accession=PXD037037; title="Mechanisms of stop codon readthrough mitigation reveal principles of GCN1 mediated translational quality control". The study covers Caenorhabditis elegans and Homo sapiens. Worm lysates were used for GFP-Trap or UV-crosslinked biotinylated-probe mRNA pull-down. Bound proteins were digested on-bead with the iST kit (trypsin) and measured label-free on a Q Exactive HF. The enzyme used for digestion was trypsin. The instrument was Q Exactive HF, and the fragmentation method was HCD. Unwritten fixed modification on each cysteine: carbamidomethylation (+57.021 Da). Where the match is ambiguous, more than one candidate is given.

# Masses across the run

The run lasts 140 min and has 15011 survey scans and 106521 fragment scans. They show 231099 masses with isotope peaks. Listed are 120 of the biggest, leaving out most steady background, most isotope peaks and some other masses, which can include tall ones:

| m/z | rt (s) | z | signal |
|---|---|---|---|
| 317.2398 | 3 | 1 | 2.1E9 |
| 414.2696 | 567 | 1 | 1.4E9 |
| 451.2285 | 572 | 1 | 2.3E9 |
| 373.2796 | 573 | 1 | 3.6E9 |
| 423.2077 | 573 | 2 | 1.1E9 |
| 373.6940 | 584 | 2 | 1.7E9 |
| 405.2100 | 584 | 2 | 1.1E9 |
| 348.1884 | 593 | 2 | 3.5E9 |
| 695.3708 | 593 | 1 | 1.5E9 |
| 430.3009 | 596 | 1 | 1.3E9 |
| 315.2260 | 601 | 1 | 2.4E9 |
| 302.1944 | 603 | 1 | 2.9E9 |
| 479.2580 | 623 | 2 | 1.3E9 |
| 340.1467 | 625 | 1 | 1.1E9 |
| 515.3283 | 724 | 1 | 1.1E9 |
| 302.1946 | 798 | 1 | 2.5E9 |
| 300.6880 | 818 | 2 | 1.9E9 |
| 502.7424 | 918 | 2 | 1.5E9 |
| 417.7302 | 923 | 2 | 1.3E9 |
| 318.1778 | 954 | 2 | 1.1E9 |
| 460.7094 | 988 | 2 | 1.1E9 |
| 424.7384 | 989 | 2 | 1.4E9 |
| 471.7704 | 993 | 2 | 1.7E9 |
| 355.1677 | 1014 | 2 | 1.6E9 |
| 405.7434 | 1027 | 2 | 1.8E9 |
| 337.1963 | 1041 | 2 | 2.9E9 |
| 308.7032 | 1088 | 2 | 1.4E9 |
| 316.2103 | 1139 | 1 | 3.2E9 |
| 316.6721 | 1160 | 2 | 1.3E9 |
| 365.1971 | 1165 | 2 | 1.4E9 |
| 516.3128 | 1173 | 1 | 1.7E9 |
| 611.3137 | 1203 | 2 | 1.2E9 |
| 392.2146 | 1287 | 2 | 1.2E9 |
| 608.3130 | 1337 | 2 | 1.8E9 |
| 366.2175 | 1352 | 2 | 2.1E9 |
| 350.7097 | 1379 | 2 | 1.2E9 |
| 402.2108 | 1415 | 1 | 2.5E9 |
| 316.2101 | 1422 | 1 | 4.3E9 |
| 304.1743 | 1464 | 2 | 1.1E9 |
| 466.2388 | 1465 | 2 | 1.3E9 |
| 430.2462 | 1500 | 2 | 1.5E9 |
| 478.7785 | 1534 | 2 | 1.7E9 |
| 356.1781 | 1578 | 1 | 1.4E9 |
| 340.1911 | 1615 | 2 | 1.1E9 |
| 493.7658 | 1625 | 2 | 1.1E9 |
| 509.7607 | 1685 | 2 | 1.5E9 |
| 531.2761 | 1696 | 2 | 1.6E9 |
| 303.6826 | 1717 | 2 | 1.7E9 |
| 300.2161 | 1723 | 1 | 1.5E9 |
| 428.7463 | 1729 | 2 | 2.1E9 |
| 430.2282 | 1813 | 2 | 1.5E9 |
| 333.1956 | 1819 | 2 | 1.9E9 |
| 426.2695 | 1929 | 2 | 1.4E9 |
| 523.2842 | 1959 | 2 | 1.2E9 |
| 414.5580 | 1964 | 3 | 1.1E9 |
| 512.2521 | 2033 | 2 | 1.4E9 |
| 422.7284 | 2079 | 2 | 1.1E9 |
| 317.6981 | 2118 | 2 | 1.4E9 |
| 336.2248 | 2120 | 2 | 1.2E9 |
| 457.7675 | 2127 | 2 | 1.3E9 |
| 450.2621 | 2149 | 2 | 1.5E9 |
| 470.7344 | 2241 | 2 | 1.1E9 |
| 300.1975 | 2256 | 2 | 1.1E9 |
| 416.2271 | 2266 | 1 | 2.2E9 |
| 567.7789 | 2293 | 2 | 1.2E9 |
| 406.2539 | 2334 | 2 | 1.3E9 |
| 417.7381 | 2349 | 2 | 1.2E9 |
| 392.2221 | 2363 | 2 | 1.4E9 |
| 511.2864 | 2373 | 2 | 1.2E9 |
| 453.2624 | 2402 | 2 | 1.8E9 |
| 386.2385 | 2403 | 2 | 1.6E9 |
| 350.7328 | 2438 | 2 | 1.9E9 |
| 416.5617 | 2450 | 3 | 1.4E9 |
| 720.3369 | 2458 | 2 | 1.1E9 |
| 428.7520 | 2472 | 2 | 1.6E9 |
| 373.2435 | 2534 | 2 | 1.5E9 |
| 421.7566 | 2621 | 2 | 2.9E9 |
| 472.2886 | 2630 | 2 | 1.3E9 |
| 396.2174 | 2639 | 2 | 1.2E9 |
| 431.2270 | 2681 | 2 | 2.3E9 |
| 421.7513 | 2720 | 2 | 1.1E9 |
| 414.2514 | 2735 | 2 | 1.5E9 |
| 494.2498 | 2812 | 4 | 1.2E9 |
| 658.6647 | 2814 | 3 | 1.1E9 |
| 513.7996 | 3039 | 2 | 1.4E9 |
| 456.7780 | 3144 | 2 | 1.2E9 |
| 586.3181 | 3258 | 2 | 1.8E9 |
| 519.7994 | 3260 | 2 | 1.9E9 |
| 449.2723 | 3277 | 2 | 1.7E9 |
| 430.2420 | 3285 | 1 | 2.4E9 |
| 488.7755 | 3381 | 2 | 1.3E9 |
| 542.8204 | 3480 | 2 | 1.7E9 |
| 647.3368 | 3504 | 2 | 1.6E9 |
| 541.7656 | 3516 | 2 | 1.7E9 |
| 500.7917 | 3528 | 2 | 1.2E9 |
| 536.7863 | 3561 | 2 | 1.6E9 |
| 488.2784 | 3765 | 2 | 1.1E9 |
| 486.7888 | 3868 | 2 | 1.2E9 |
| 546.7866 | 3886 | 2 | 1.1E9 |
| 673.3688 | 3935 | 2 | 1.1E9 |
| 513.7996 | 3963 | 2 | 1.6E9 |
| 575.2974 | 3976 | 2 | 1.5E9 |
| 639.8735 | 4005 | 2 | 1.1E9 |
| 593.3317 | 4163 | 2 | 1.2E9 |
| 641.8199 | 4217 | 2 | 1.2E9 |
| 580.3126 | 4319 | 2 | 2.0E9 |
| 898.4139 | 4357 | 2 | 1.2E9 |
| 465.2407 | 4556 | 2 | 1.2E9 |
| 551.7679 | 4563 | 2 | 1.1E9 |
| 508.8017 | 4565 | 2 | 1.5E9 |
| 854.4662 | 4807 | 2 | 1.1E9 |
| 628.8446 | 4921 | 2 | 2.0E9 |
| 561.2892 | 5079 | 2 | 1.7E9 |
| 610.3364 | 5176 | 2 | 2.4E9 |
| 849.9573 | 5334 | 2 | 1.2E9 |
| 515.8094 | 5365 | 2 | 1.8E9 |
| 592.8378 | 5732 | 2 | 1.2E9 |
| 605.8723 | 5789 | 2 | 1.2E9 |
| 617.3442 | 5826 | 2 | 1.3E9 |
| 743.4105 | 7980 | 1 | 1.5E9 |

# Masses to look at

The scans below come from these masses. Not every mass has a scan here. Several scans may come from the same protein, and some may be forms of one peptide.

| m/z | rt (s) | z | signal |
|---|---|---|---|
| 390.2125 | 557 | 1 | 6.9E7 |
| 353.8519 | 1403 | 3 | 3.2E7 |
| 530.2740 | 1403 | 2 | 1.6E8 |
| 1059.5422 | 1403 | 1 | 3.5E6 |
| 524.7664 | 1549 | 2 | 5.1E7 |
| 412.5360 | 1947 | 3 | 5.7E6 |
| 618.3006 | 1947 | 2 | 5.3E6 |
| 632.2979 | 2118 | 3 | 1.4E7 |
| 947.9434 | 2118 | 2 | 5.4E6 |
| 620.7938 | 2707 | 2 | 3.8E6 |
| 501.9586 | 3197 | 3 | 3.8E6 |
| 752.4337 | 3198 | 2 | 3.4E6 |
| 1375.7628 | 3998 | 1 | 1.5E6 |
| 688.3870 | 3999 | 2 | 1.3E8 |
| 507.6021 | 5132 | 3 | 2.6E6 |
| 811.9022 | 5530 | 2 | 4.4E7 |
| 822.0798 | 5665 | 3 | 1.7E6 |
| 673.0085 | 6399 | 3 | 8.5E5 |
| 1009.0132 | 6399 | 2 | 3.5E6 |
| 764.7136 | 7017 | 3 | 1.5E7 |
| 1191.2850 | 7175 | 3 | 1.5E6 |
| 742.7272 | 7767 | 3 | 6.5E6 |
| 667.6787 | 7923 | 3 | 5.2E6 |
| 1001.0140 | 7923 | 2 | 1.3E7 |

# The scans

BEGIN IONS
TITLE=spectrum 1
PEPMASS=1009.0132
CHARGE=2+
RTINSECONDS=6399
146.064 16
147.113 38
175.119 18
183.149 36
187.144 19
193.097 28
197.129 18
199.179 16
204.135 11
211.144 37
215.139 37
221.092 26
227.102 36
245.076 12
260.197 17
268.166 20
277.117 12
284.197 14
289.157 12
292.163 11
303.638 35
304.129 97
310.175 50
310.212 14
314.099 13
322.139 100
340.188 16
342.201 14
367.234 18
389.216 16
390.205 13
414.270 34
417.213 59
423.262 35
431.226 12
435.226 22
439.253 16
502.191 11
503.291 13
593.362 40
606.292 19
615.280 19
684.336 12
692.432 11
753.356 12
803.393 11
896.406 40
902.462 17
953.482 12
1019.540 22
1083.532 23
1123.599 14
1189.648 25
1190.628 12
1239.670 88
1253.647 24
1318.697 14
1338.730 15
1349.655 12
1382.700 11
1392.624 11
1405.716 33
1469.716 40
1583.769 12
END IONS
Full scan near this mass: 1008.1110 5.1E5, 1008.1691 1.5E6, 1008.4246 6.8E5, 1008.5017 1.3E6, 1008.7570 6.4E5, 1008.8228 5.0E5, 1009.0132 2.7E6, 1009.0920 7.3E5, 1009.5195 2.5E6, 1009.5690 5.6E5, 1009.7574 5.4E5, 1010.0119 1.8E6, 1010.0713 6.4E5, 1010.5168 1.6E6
Peak assignments: 147.113 [y1] | 310.175 [y2] | 423.262 [y3] | 593.362 [y5] | 692.432 [y6] | 1083.532 [y9] | 1253.647 [y11] | 1382.700 [y12] | 1469.716 [y13] | 221.092 [b2] | 322.139 [b3] | 435.226 [b4] | 292.163 [y2-H2O] | 1019.540 [y9-CH4SO] | 1189.648 [y11-CH4SO] | 1405.716 [y13-CH4SO] | 304.129 [b3-H2O] | 417.213 [b4-H2O] | 803.393 [b8-H2O] | 193.097 [a2] | 284.197 [int GII]
First choice: GYTLLSEGIDEM(ox)VGIIYK (confidence 99%)

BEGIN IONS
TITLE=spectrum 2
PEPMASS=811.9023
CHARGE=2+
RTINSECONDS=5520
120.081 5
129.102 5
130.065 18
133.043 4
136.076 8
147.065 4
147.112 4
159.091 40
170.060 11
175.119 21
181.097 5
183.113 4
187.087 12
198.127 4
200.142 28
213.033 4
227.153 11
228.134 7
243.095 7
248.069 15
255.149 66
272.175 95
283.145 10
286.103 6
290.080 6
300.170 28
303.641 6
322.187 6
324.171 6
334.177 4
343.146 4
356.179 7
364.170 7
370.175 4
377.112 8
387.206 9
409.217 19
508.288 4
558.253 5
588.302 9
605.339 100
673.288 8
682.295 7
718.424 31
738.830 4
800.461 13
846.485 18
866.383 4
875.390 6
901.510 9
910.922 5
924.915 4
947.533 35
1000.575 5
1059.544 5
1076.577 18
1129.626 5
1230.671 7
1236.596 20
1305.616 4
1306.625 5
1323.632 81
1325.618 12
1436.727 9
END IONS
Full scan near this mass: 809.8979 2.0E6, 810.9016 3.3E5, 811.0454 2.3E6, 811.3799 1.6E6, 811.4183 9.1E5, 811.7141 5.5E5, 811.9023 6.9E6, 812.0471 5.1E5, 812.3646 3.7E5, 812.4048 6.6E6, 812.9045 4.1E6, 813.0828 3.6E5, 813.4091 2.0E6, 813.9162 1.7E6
Peak assignments: 175.119 [y1] | 322.187 [y2] | 409.217 [y3] | 508.288 [y4] | 605.339 [y5] | 718.424 [y6] | 846.485 [y7] | 947.533 [y8] | 1076.577 [y9] | 1236.596 [y10] | 1323.632 [y11] | 1436.727 [y12] | 300.170 [b2] | 387.206 [b3] | 1059.544 [y9-NH3] | 1305.616 [y11-H2O] | 1306.625 [y11-NH3] | 272.175 [a2] | 248.069 [int SC] | 290.080 [int CE] | 334.177 [int VSF] | 377.112 [int SCE] | 120.081 [imm. F] | 133.043 [imm. C(cam)] | 159.091 [imm. W]
First choice: WLSCETQLPVSFR (confidence 99%)

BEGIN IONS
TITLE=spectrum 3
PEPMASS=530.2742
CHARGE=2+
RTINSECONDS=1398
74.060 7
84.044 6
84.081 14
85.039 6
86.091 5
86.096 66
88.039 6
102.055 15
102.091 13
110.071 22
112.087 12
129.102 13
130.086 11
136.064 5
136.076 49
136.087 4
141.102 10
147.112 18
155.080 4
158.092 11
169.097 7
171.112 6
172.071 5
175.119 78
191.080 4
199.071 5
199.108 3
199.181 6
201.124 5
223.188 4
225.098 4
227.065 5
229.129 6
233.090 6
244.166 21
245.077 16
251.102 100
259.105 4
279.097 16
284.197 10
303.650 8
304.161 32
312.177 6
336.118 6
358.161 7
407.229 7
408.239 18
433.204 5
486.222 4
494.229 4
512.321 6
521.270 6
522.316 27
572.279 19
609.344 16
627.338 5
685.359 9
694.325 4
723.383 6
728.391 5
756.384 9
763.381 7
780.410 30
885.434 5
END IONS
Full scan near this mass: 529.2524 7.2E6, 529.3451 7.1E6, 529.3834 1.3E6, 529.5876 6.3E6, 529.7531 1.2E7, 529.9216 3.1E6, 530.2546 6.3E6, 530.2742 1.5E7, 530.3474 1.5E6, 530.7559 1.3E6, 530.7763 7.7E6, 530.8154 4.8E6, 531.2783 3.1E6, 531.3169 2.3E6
Peak assignments: 175.119 [y1] | 304.161 [y2] | 433.204 [y3] | 408.239 [y6++] | 245.077 [b2] | 358.161 [b3] | 756.384 [b6] | 885.434 [b7] | 158.092 [y1-NH3] | 572.279 [y4-NH3] | 685.359 [y5-NH3] | 227.065 [b2-H2O] | 102.055 [a1] | 728.391 [a6] | 521.270 [prec-H2O++] | 512.321 [int LIRE] | 84.044 [imm. E-H2O] | 86.096 [imm. L/I] | 88.039 [imm. D] | 112.087 [imm. R-NH3]
First choice: EDLIREER (confidence 95%)
Probable co-eluting peptide: DYGNSPLHR [z=2] - 279.097 [b2] | 312.177 [y2] | 336.118 [b3] | 522.316 [y4] | 609.344 [y5] | 780.410 [y7]

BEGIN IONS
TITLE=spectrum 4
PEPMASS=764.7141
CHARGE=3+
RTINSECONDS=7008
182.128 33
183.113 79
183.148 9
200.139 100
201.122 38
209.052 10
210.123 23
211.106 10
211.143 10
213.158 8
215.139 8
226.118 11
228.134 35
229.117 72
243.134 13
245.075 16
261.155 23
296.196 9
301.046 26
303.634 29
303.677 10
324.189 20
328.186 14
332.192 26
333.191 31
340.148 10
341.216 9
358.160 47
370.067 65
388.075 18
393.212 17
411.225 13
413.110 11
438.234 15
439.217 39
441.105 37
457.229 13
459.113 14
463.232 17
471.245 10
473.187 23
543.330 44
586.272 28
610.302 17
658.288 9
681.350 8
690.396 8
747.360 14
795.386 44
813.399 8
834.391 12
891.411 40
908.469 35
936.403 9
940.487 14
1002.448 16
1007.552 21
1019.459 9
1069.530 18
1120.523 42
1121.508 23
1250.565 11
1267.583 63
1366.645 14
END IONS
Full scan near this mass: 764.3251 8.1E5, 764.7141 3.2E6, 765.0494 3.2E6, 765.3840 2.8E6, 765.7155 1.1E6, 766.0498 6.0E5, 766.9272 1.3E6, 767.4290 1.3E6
Peak assignments: 261.155 [y2] | 332.192 [y3] | 463.232 [y4] | 610.302 [y5] | 747.360 [y6] | 834.391 [y7] | 891.411 [y8] | 1019.459 [y9] | 1120.523 [y10] | 1267.583 [y11] | 1366.645 [y12] | 228.134 [b2] | 341.216 [b3] | 813.399 [b7] | 1002.448 [y9-NH3] | 1250.565 [y11-NH3] | 210.123 [b2-H2O] | 211.106 [b2-NH3] | 324.189 [b3-NH3] | 438.234 [b4-H2O] | 439.217 [b4-NH3] | 681.350 [b6-NH3] | 795.386 [b7-H2O] | 908.469 [b8-H2O] | 200.139 [a2] | 201.122 [int LD-CO] | 213.158 [int VL] | 215.139 [int LE-CO] | 229.117 [int LD] | 243.134 [int LE] | 245.075 [int ED] | 328.186 [int VLD] | 340.148 [int DLE-H2O] | 358.160 [int DLE] | 457.229 [int EDLV] | 471.245 [int LDLE] | 473.187 [int DLED]
First choice: QVLDLEDLVFTQGSHFMANK (confidence 99%)

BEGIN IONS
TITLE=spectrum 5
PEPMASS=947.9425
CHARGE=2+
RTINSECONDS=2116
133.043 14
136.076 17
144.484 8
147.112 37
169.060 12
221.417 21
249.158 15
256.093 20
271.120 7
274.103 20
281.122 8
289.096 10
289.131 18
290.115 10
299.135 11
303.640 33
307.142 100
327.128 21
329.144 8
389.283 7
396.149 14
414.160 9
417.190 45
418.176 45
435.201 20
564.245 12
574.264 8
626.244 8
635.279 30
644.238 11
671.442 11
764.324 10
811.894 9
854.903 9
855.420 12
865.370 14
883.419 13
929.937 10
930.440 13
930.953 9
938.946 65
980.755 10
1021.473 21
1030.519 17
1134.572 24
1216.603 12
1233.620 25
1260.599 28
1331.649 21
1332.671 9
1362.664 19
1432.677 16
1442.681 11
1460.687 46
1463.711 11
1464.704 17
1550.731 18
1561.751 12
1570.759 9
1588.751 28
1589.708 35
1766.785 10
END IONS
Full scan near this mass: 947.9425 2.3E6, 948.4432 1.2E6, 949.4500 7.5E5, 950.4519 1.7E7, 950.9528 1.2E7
Peak assignments: 147.112 [y1] | 307.142 [y2] | 435.201 [y3] | 564.245 [y4] | 635.279 [y5] | 764.324 [y6] | 865.370 [y7] | 1021.473 [y8] | 1134.572 [y9] | 1233.620 [y10] | 1362.664 [y11] | 1463.711 [y12] | 1550.731 [y13] | 854.903 [y15++] | 883.419 [y16++] | 274.103 [b3] | 1030.519 [b10] | 1260.599 [b12] | 1331.649 [b13] | 1460.687 [b14] | 1588.751 [b15] | 289.131 [y2-H2O] | 290.115 [y2-NH3] | 417.190 [y3-H2O] | 418.176 [y3-NH3] | 1216.603 [y10-NH3] | 169.060 [b2-H2O] | 256.093 [b3-H2O] | 327.128 [b4-H2O] | 414.160 [b5-H2O] | 1442.681 [b14-H2O] | 938.946 [prec-H2O++] | 289.096 [int QC] | 329.144 [int AEQ] | 133.043 [imm. C(cam)] | 1464.704 [y12 isotope]
First choice: EGSASTEVLRTEAEQCK (confidence 99%)

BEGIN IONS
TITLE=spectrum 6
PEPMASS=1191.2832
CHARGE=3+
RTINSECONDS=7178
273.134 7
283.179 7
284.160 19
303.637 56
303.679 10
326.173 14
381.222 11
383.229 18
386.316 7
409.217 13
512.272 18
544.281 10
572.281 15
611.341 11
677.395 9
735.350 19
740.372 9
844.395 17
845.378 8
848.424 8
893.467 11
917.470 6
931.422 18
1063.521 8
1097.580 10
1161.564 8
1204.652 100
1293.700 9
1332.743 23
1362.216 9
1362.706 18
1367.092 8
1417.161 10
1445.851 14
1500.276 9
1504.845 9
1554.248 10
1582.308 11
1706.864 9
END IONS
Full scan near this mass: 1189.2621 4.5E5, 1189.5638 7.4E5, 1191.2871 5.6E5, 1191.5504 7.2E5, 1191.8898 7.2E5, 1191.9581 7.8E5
Peak assignments: 677.395 [y5] | 893.467 [y7] | 1204.652 [y10] | 1332.743 [y11] | 1445.851 [y12] | 1097.580 [y18++] | 1362.706 [y23++] | 1582.308 [y26++] | 409.217 [b4] | 572.281 [b5] | 735.350 [b6] | 848.424 [b7] | 1063.521 [b9] | 381.222 [a4]
First choice: IASHYYITNDTVQTYN(deam)QLLKPTLSEIELFR (confidence 35%) or IASHYYITNDTVQ(deam)TYNQLLKPTLSEIELFR (confidence 15%) or IASHYYITNDTVQTYNQLLKPTLSEIELFR as its M+1 isotope (confidence 15%) or IASHYYITNDTVQTYNQ(deam)LLKPTLSEIELFR (confidence 15%)

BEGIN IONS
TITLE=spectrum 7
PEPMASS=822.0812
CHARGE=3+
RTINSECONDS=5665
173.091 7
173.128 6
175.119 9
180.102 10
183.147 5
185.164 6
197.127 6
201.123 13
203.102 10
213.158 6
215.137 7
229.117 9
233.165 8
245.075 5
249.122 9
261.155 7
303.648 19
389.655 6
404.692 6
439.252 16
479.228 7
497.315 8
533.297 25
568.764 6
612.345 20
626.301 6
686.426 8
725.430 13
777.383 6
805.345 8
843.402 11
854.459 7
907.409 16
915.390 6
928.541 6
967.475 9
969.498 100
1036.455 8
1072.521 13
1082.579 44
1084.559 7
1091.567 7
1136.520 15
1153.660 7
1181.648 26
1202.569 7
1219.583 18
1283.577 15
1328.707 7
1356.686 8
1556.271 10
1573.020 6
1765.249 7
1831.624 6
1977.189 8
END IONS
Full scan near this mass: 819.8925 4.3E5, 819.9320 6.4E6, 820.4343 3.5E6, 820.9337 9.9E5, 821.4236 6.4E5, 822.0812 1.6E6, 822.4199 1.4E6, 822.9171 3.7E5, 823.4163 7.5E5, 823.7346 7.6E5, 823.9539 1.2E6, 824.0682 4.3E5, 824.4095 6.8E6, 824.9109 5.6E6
Peak assignments: 261.155 [y2] | 479.228 [y4] | 626.301 [y5] | 907.409 [y8] | 1136.520 [y10] | 568.764 [y10++] | 1283.577 [y11] | 497.315 [b4] | 612.345 [b5] | 725.430 [b6] | 854.459 [b7] | 969.498 [b8] | 1082.579 [b9] | 1181.648 [b10] | 1328.707 [b11] | 1072.521 [y10-CH4SO] | 1219.583 [y11-CH4SO] | 1153.660 [a10] | 185.164 [int VL-CO] | 201.123 [int LD-CO] | 213.158 [int VL] | 229.117 [int LD] | 245.075 [int ED] | 249.122 [int FT]
First choice: RQVLDLEDLVFTQGSHFM(ox)ANK (confidence 99%)

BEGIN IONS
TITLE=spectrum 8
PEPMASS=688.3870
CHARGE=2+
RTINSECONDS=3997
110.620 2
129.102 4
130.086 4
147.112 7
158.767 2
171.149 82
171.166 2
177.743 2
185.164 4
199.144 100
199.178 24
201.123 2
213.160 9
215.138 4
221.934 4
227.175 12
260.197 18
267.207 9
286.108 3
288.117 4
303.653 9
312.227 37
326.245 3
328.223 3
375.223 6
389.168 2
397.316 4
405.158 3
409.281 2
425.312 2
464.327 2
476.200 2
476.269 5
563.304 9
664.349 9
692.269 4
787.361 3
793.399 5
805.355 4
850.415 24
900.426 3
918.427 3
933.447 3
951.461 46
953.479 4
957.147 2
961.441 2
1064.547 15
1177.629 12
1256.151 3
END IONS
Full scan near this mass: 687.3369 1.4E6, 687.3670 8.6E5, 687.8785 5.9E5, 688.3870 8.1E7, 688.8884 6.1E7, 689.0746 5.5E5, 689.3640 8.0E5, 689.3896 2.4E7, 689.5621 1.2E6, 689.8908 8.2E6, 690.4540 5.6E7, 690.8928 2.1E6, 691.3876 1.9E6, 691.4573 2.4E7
Peak assignments: 147.112 [y1] | 260.197 [y2] | 375.223 [y3] | 476.269 [y4] | 563.304 [y5] | 664.349 [y6] | 793.399 [y7] | 850.415 [y8] | 951.461 [y9] | 1064.547 [y10] | 1177.629 [y11] | 199.144 [b2] | 312.227 [b3] | 425.312 [b4] | 129.102 [y1-H2O] | 130.086 [y1-NH3] | 933.447 [y9-H2O] | 171.149 [a2] | 397.316 [a4] | 185.164 [int VL-CO] | 199.178 [int LL-CO] | 213.160 [int VL] | 215.138 [int LT] | 227.175 [int LL] | 288.117 [int TGE] | 326.245 [int VLL] | 328.223 [int LLT] | 389.168 [int TGET] | 405.158 [int TSTD]
First choice: VVLLTGETSTDLK (confidence 99%)

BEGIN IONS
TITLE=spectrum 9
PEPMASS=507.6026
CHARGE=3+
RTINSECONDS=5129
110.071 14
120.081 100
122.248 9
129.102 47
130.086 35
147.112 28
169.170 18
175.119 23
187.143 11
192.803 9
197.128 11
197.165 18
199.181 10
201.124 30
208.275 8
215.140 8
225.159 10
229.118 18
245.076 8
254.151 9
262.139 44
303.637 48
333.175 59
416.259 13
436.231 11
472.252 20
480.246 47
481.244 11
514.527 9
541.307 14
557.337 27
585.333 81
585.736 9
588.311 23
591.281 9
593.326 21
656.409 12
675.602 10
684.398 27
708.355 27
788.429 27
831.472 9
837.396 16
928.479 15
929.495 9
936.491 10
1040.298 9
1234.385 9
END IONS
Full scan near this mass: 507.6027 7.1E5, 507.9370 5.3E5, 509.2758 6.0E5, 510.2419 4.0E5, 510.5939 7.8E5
Peak assignments: 147.112 [y1] | 262.139 [y2] | 333.175 [y3] | 480.246 [y4] | 593.326 [y5] | 708.355 [y6] | 837.396 [y7] | 472.252 [b4] | 585.333 [b5] | 684.398 [b6] | 928.479 [b8] | 129.102 [y1-H2O] | 130.086 [y1-NH3] | 557.337 [a5] | 656.409 [a6] | 187.143 [int TL-CO] | 197.128 [int TL-H2O] | 201.124 [int VE-CO] | 215.140 [int TL] | 229.118 [int VE] | 245.076 [int ED] | 120.081 [imm. F]
First choice: VDRTLVEDLFADK (confidence 99%)

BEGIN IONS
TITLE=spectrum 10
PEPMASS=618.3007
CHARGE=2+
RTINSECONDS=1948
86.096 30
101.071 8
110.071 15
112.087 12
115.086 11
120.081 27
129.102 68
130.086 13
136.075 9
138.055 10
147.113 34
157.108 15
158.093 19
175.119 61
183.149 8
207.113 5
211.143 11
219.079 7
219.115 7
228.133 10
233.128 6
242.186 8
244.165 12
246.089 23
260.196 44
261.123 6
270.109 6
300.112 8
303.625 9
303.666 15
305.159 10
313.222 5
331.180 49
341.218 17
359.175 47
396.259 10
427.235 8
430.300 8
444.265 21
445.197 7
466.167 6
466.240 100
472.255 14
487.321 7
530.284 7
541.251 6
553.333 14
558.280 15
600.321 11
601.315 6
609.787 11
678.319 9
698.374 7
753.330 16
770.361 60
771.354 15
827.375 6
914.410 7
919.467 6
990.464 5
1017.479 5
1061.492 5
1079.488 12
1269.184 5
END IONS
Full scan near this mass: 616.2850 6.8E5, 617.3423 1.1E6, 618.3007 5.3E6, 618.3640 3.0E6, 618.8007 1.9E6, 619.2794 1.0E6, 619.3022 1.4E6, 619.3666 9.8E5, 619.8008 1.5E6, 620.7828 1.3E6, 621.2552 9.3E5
Peak assignments: 175.119 [y1] | 466.240 [y4] | 678.319 [y6] | 919.467 [y8] | 1079.488 [y9] | 445.197 [b3] | 558.280 [b4] | 770.361 [b6] | 827.375 [b7] | 914.410 [b8] | 157.108 [y1-H2O] | 158.093 [y1-NH3] | 305.159 [y2-NH3] | 300.112 [b2-NH3] | 541.251 [b4-NH3] | 753.330 [b6-NH3] | 530.284 [a4] | 609.787 [prec-NH3++] | 270.109 [int PDG] | 86.096 [imm. L/I] | 101.071 [imm. Q] | 112.087 [imm. R-NH3] | 120.081 [imm. F]
First choice: RCQLPDGSFR (confidence 99%)

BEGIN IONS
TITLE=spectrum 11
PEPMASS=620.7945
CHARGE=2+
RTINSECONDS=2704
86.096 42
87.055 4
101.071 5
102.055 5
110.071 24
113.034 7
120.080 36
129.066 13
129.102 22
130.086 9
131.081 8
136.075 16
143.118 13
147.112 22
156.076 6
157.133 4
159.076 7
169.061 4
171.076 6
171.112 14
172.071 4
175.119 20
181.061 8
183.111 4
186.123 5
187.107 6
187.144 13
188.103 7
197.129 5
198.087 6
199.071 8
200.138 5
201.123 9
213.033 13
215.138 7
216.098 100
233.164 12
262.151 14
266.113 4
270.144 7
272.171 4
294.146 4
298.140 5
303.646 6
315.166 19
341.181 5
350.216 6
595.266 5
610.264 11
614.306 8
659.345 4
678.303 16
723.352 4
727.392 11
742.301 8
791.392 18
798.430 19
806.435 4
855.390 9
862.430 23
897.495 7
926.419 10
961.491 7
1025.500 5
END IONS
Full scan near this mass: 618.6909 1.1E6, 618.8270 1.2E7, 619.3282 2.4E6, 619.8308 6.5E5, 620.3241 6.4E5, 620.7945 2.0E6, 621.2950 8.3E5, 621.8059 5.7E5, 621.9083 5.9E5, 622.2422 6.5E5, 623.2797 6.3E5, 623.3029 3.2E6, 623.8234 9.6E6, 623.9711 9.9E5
Peak assignments: 175.119 [y1] | 595.266 [y4] | 742.301 [y5] | 855.390 [y6] | 926.419 [y7] | 1025.500 [y8] | 216.098 [b2] | 315.166 [b3] | 678.303 [y5-CH4SO] | 791.392 [y6-CH4SO] | 862.430 [y7-CH4SO] | 961.491 [y8-CH4SO] | 198.087 [b2-H2O] | 199.071 [b2-NH3] | 298.140 [b3-NH3] | 188.103 [a2] | 86.096 [imm. L/I] | 87.055 [imm. N]
First choice: TNVALM(ox)CM(ox)LR (confidence 99%)

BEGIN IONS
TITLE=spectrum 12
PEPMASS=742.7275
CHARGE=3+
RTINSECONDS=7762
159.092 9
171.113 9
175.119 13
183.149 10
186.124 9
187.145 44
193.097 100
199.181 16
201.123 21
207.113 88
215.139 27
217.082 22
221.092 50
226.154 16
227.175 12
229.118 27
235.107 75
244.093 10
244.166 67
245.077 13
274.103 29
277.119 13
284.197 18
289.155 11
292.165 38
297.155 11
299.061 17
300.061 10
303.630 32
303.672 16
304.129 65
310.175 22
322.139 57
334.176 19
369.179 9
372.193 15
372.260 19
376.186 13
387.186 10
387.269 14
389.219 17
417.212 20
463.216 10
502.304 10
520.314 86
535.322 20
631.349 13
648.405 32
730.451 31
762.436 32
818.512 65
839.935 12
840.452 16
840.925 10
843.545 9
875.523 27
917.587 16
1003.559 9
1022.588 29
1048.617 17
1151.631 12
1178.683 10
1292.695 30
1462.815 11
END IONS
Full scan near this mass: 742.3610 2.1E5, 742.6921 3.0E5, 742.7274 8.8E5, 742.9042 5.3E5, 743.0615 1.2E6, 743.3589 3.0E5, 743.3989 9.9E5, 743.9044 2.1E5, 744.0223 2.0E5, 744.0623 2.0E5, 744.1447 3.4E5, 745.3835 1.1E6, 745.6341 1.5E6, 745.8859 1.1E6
Against scan 1, the neutral mass is about 209.15 Da heavier. Recurring here: that scan's b2 and b3. Moved by the same mass: that scan's y9 to 1292.695 (y11 here), y11 to 1462.815 (y13 here).
Peak assignments: 244.166 [y2] | 372.260 [y3] | 535.322 [y4] | 648.405 [y5] | 818.512 [y7] | 917.587 [y8] | 1048.617 [y9] | 1292.695 [y11] | 1462.815 [y13] | 839.935 [y15++] | 1003.559 [y18++] | 221.092 [b2] | 322.139 [b3] | 226.154 [y2-H2O] | 304.129 [b3-H2O] | 417.212 [b4-H2O] | 193.097 [a2] | 274.103 [int SEG] | 284.197 [int GII] | 387.186 [int LSEG] | 389.219 [int YKP] | 502.304 [int IYKP]
First choice: GYTLLSEGIDEMVGIIYKPK (confidence 99%)

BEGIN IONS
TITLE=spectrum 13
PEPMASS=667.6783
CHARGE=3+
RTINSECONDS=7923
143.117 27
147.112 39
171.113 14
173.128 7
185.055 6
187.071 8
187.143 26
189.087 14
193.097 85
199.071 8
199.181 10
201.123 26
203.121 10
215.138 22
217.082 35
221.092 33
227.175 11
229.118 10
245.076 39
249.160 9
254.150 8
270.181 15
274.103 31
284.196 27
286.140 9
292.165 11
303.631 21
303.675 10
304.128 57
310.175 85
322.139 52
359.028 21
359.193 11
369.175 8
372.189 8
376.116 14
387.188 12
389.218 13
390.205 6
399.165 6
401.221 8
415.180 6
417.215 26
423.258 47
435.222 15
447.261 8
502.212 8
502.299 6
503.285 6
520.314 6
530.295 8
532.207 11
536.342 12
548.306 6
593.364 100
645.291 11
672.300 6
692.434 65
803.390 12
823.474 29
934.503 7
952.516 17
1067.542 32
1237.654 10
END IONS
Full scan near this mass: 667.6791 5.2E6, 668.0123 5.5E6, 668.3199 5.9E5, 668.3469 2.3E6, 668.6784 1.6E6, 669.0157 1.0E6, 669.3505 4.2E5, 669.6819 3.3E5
Relative to scan 1, the neutral mass is about 16.00 Da lighter. Recurring here: that scan's b2, b3, b4, y1, y2, y3, y5 and y6. Shifted by that mass: that scan's y9 to 1067.542, y11 to 1237.654.
Peak assignments: 147.112 [y1] | 310.175 [y2] | 423.258 [y3] | 536.342 [y4] | 593.364 [y5] | 692.434 [y6] | 823.474 [y7] | 952.516 [y8] | 1067.542 [y9] | 1237.654 [y11] | 221.092 [b2] | 322.139 [b3] | 435.222 [b4] | 548.306 [b5] | 292.165 [y2-H2O] | 304.128 [b3-H2O] | 417.215 [b4-H2O] | 530.295 [b5-H2O] | 803.390 [b8-H2O] | 193.097 [a2] | 520.314 [a5] | 143.117 [int GI-CO] | 171.113 [int GI] | 173.128 [int LS-CO] | 187.071 [int EG] | 187.143 [int TL-CO] | 189.087 [int SE-CO] | 199.071 [int SE-H2O] | 199.181 [int LL-CO] | 201.123 [int LS] | 215.138 [int TL] | 217.082 [int SE] | 227.175 [int LL] | 229.118 [int ID] | 245.076 [int DE] | 270.181 [int VGI] | 274.103 [int SEG] | 284.196 [int GII] | 286.140 [int GID] | 376.116 [int DEM] | 387.188 [int LSEG] | 401.221 [int MVGI] | 415.180 [int EGID] | 447.261 [int GIIY]
First choice: GYTLLSEGIDEMVGIIYK (confidence 99%)

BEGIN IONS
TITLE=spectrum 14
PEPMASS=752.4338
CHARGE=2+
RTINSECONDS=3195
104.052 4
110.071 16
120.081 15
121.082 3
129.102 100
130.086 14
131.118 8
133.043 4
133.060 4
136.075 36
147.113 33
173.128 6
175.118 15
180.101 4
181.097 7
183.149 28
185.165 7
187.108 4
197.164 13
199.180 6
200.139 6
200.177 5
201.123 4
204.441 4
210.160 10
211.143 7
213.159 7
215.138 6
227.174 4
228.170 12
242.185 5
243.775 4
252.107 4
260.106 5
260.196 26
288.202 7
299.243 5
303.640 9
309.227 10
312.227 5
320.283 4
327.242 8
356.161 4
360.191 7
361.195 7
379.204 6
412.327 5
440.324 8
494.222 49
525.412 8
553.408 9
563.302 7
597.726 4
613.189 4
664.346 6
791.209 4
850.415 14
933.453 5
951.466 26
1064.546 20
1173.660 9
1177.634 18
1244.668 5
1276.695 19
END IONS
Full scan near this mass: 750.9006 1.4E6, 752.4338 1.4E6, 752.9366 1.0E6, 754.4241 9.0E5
Compared with scan 8, this peptide measures about 128.09 Da heavier. Shared peaks include that scan's y1, y2, y5, y6, y8, y9, y10 and y11. Shifted by that mass: scan 8's b2 to 327.242 (b3 here), b3 to 440.324 (b4 here), b4 to 553.408 (b5 here).
Peak assignments: 147.113 [y1] | 260.196 [y2] | 563.302 [y5] | 664.346 [y6] | 850.415 [y8] | 951.466 [y9] | 1064.546 [y10] | 1177.634 [y11] | 1276.695 [y12] | 228.170 [b2] | 327.242 [b3] | 440.324 [b4] | 553.408 [b5] | 1244.668 [b12] | 129.102 [y1-H2O] | 130.086 [y1-NH3] | 242.185 [y2-H2O] | 933.453 [y9-H2O] | 210.160 [b2-H2O] | 211.143 [b2-NH3] | 309.227 [b3-H2O] | 200.177 [a2] | 299.243 [a3] | 412.327 [a4] | 525.412 [a5] | 312.227 [int VVL]
First choice: KVVLLTGETSTDLK (confidence 99%)

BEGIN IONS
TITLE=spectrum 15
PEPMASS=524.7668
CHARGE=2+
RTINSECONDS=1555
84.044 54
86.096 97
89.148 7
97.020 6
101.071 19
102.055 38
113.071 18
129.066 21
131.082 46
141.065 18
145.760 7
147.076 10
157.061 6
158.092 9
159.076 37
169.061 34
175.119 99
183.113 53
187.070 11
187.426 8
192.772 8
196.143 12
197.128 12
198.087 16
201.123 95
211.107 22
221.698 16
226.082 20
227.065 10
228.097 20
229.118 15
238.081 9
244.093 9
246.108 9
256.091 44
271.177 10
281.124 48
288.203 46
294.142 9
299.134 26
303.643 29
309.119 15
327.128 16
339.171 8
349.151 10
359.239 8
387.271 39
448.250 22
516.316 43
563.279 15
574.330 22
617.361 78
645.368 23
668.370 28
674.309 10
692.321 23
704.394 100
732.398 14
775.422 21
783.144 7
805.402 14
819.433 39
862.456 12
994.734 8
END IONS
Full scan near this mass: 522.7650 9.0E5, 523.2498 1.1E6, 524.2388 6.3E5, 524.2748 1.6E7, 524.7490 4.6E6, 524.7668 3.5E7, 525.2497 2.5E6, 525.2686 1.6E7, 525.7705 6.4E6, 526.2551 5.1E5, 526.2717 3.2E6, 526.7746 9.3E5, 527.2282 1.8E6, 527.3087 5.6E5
Against scan 5, the neutral mass is about 846.35 Da lighter. Shifted by that mass: that scan's y8 to 175.119 (y1 here), y10 to 387.271 (y3 here), y11 to 516.316 (y4 here), y12 to 617.361 (y5 here), y13 to 704.394 (y6 here).
Peak assignments: 175.119 [y1] | 288.203 [y2] | 387.271 [y3] | 516.316 [y4] | 617.361 [y5] | 704.394 [y6] | 862.456 [y8] | 187.070 [b2] | 158.092 [y1-NH3] | 271.177 [y2-NH3] | 169.061 [b2-H2O] | 256.091 [b3-H2O] | 327.128 [b4-H2O] | 102.055 [a1] | 159.076 [a2] | 246.108 [a3] | 84.044 [imm. E-H2O] | 86.096 [imm. L/I]
First choice: EGSASTEVLR (confidence 99%)
Probable co-eluting peptide: EVSSATNALR [z=2] - 229.118 [b2] | 359.239 [y3] | 574.330 [y5] | 645.368 [y6] | 732.398 [y7] | 819.433 [y8]

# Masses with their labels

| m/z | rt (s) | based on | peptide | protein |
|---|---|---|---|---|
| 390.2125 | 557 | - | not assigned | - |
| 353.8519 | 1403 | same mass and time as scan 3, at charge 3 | EDLIREER | SNRNP200 (or a close relative) |
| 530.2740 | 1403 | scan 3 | EDLIREER | SNRNP200 (or a close relative) |
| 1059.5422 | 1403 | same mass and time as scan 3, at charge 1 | EDLIREER | SNRNP200 (or a close relative) |
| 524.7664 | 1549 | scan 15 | EGSASTEVLR | SNRNP200 |
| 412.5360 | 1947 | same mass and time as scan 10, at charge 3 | RCQLPDGSFR | SNRNP200 |
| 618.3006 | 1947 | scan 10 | RCQLPDGSFR | SNRNP200 |
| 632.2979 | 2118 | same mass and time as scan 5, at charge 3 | EGSASTEVLRTEAEQCK | SNRNP200 |
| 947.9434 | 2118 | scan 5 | EGSASTEVLRTEAEQCK | SNRNP200 |
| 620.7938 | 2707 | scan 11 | TNVALM(ox)CM(ox)LR | SNRNP200 |
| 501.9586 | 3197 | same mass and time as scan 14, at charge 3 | KVVLLTGETSTDLK | SNRNP200 |
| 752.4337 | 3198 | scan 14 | KVVLLTGETSTDLK | SNRNP200 |
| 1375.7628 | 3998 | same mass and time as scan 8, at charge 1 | VVLLTGETSTDLK | SNRNP200 |
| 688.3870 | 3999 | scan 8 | VVLLTGETSTDLK | SNRNP200 |
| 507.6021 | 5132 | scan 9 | VDRTLVEDLFADK | SNRNP200 |
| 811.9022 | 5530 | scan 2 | WLSCETQLPVSFR | SNRNP200 |
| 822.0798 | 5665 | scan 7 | RQVLDLEDLVFTQGSHFM(ox)ANK | SNRNP200 |
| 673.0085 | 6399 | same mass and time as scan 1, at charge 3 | GYTLLSEGIDEM(ox)VGIIYK | SNRNP200 |
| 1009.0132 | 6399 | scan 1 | GYTLLSEGIDEM(ox)VGIIYK | SNRNP200 |
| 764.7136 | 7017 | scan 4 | QVLDLEDLVFTQGSHFMANK | SNRNP200 |
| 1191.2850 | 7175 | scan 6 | IASHYYITNDTVQTYN(deam)QLLKPTLSEIELFR (modification uncertain) | SNRNP200 |
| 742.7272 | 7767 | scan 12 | GYTLLSEGIDEMVGIIYKPK | SNRNP200 |
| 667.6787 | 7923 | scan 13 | GYTLLSEGIDEMVGIIYK | SNRNP200 |
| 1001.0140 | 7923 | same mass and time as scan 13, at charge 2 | GYTLLSEGIDEMVGIIYK | SNRNP200 |

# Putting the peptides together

- Scans 1, 2, 3, 4, 5, 6, 7, 8, 9, 10, 11, 12, 13, 14 and 15: 14 peptides of U5 small nuclear ribonucleoprotein 200 kDa helicase (SNRNP200, O75643, Homo sapiens). These scans cover residues 86-105, 369-376, 406-436, 510-519, 754-770, 792-804, 987-1016, 1275-1287 and 1404-1417 of its 2136 residues. 1 of the peptides could also come from a close relative.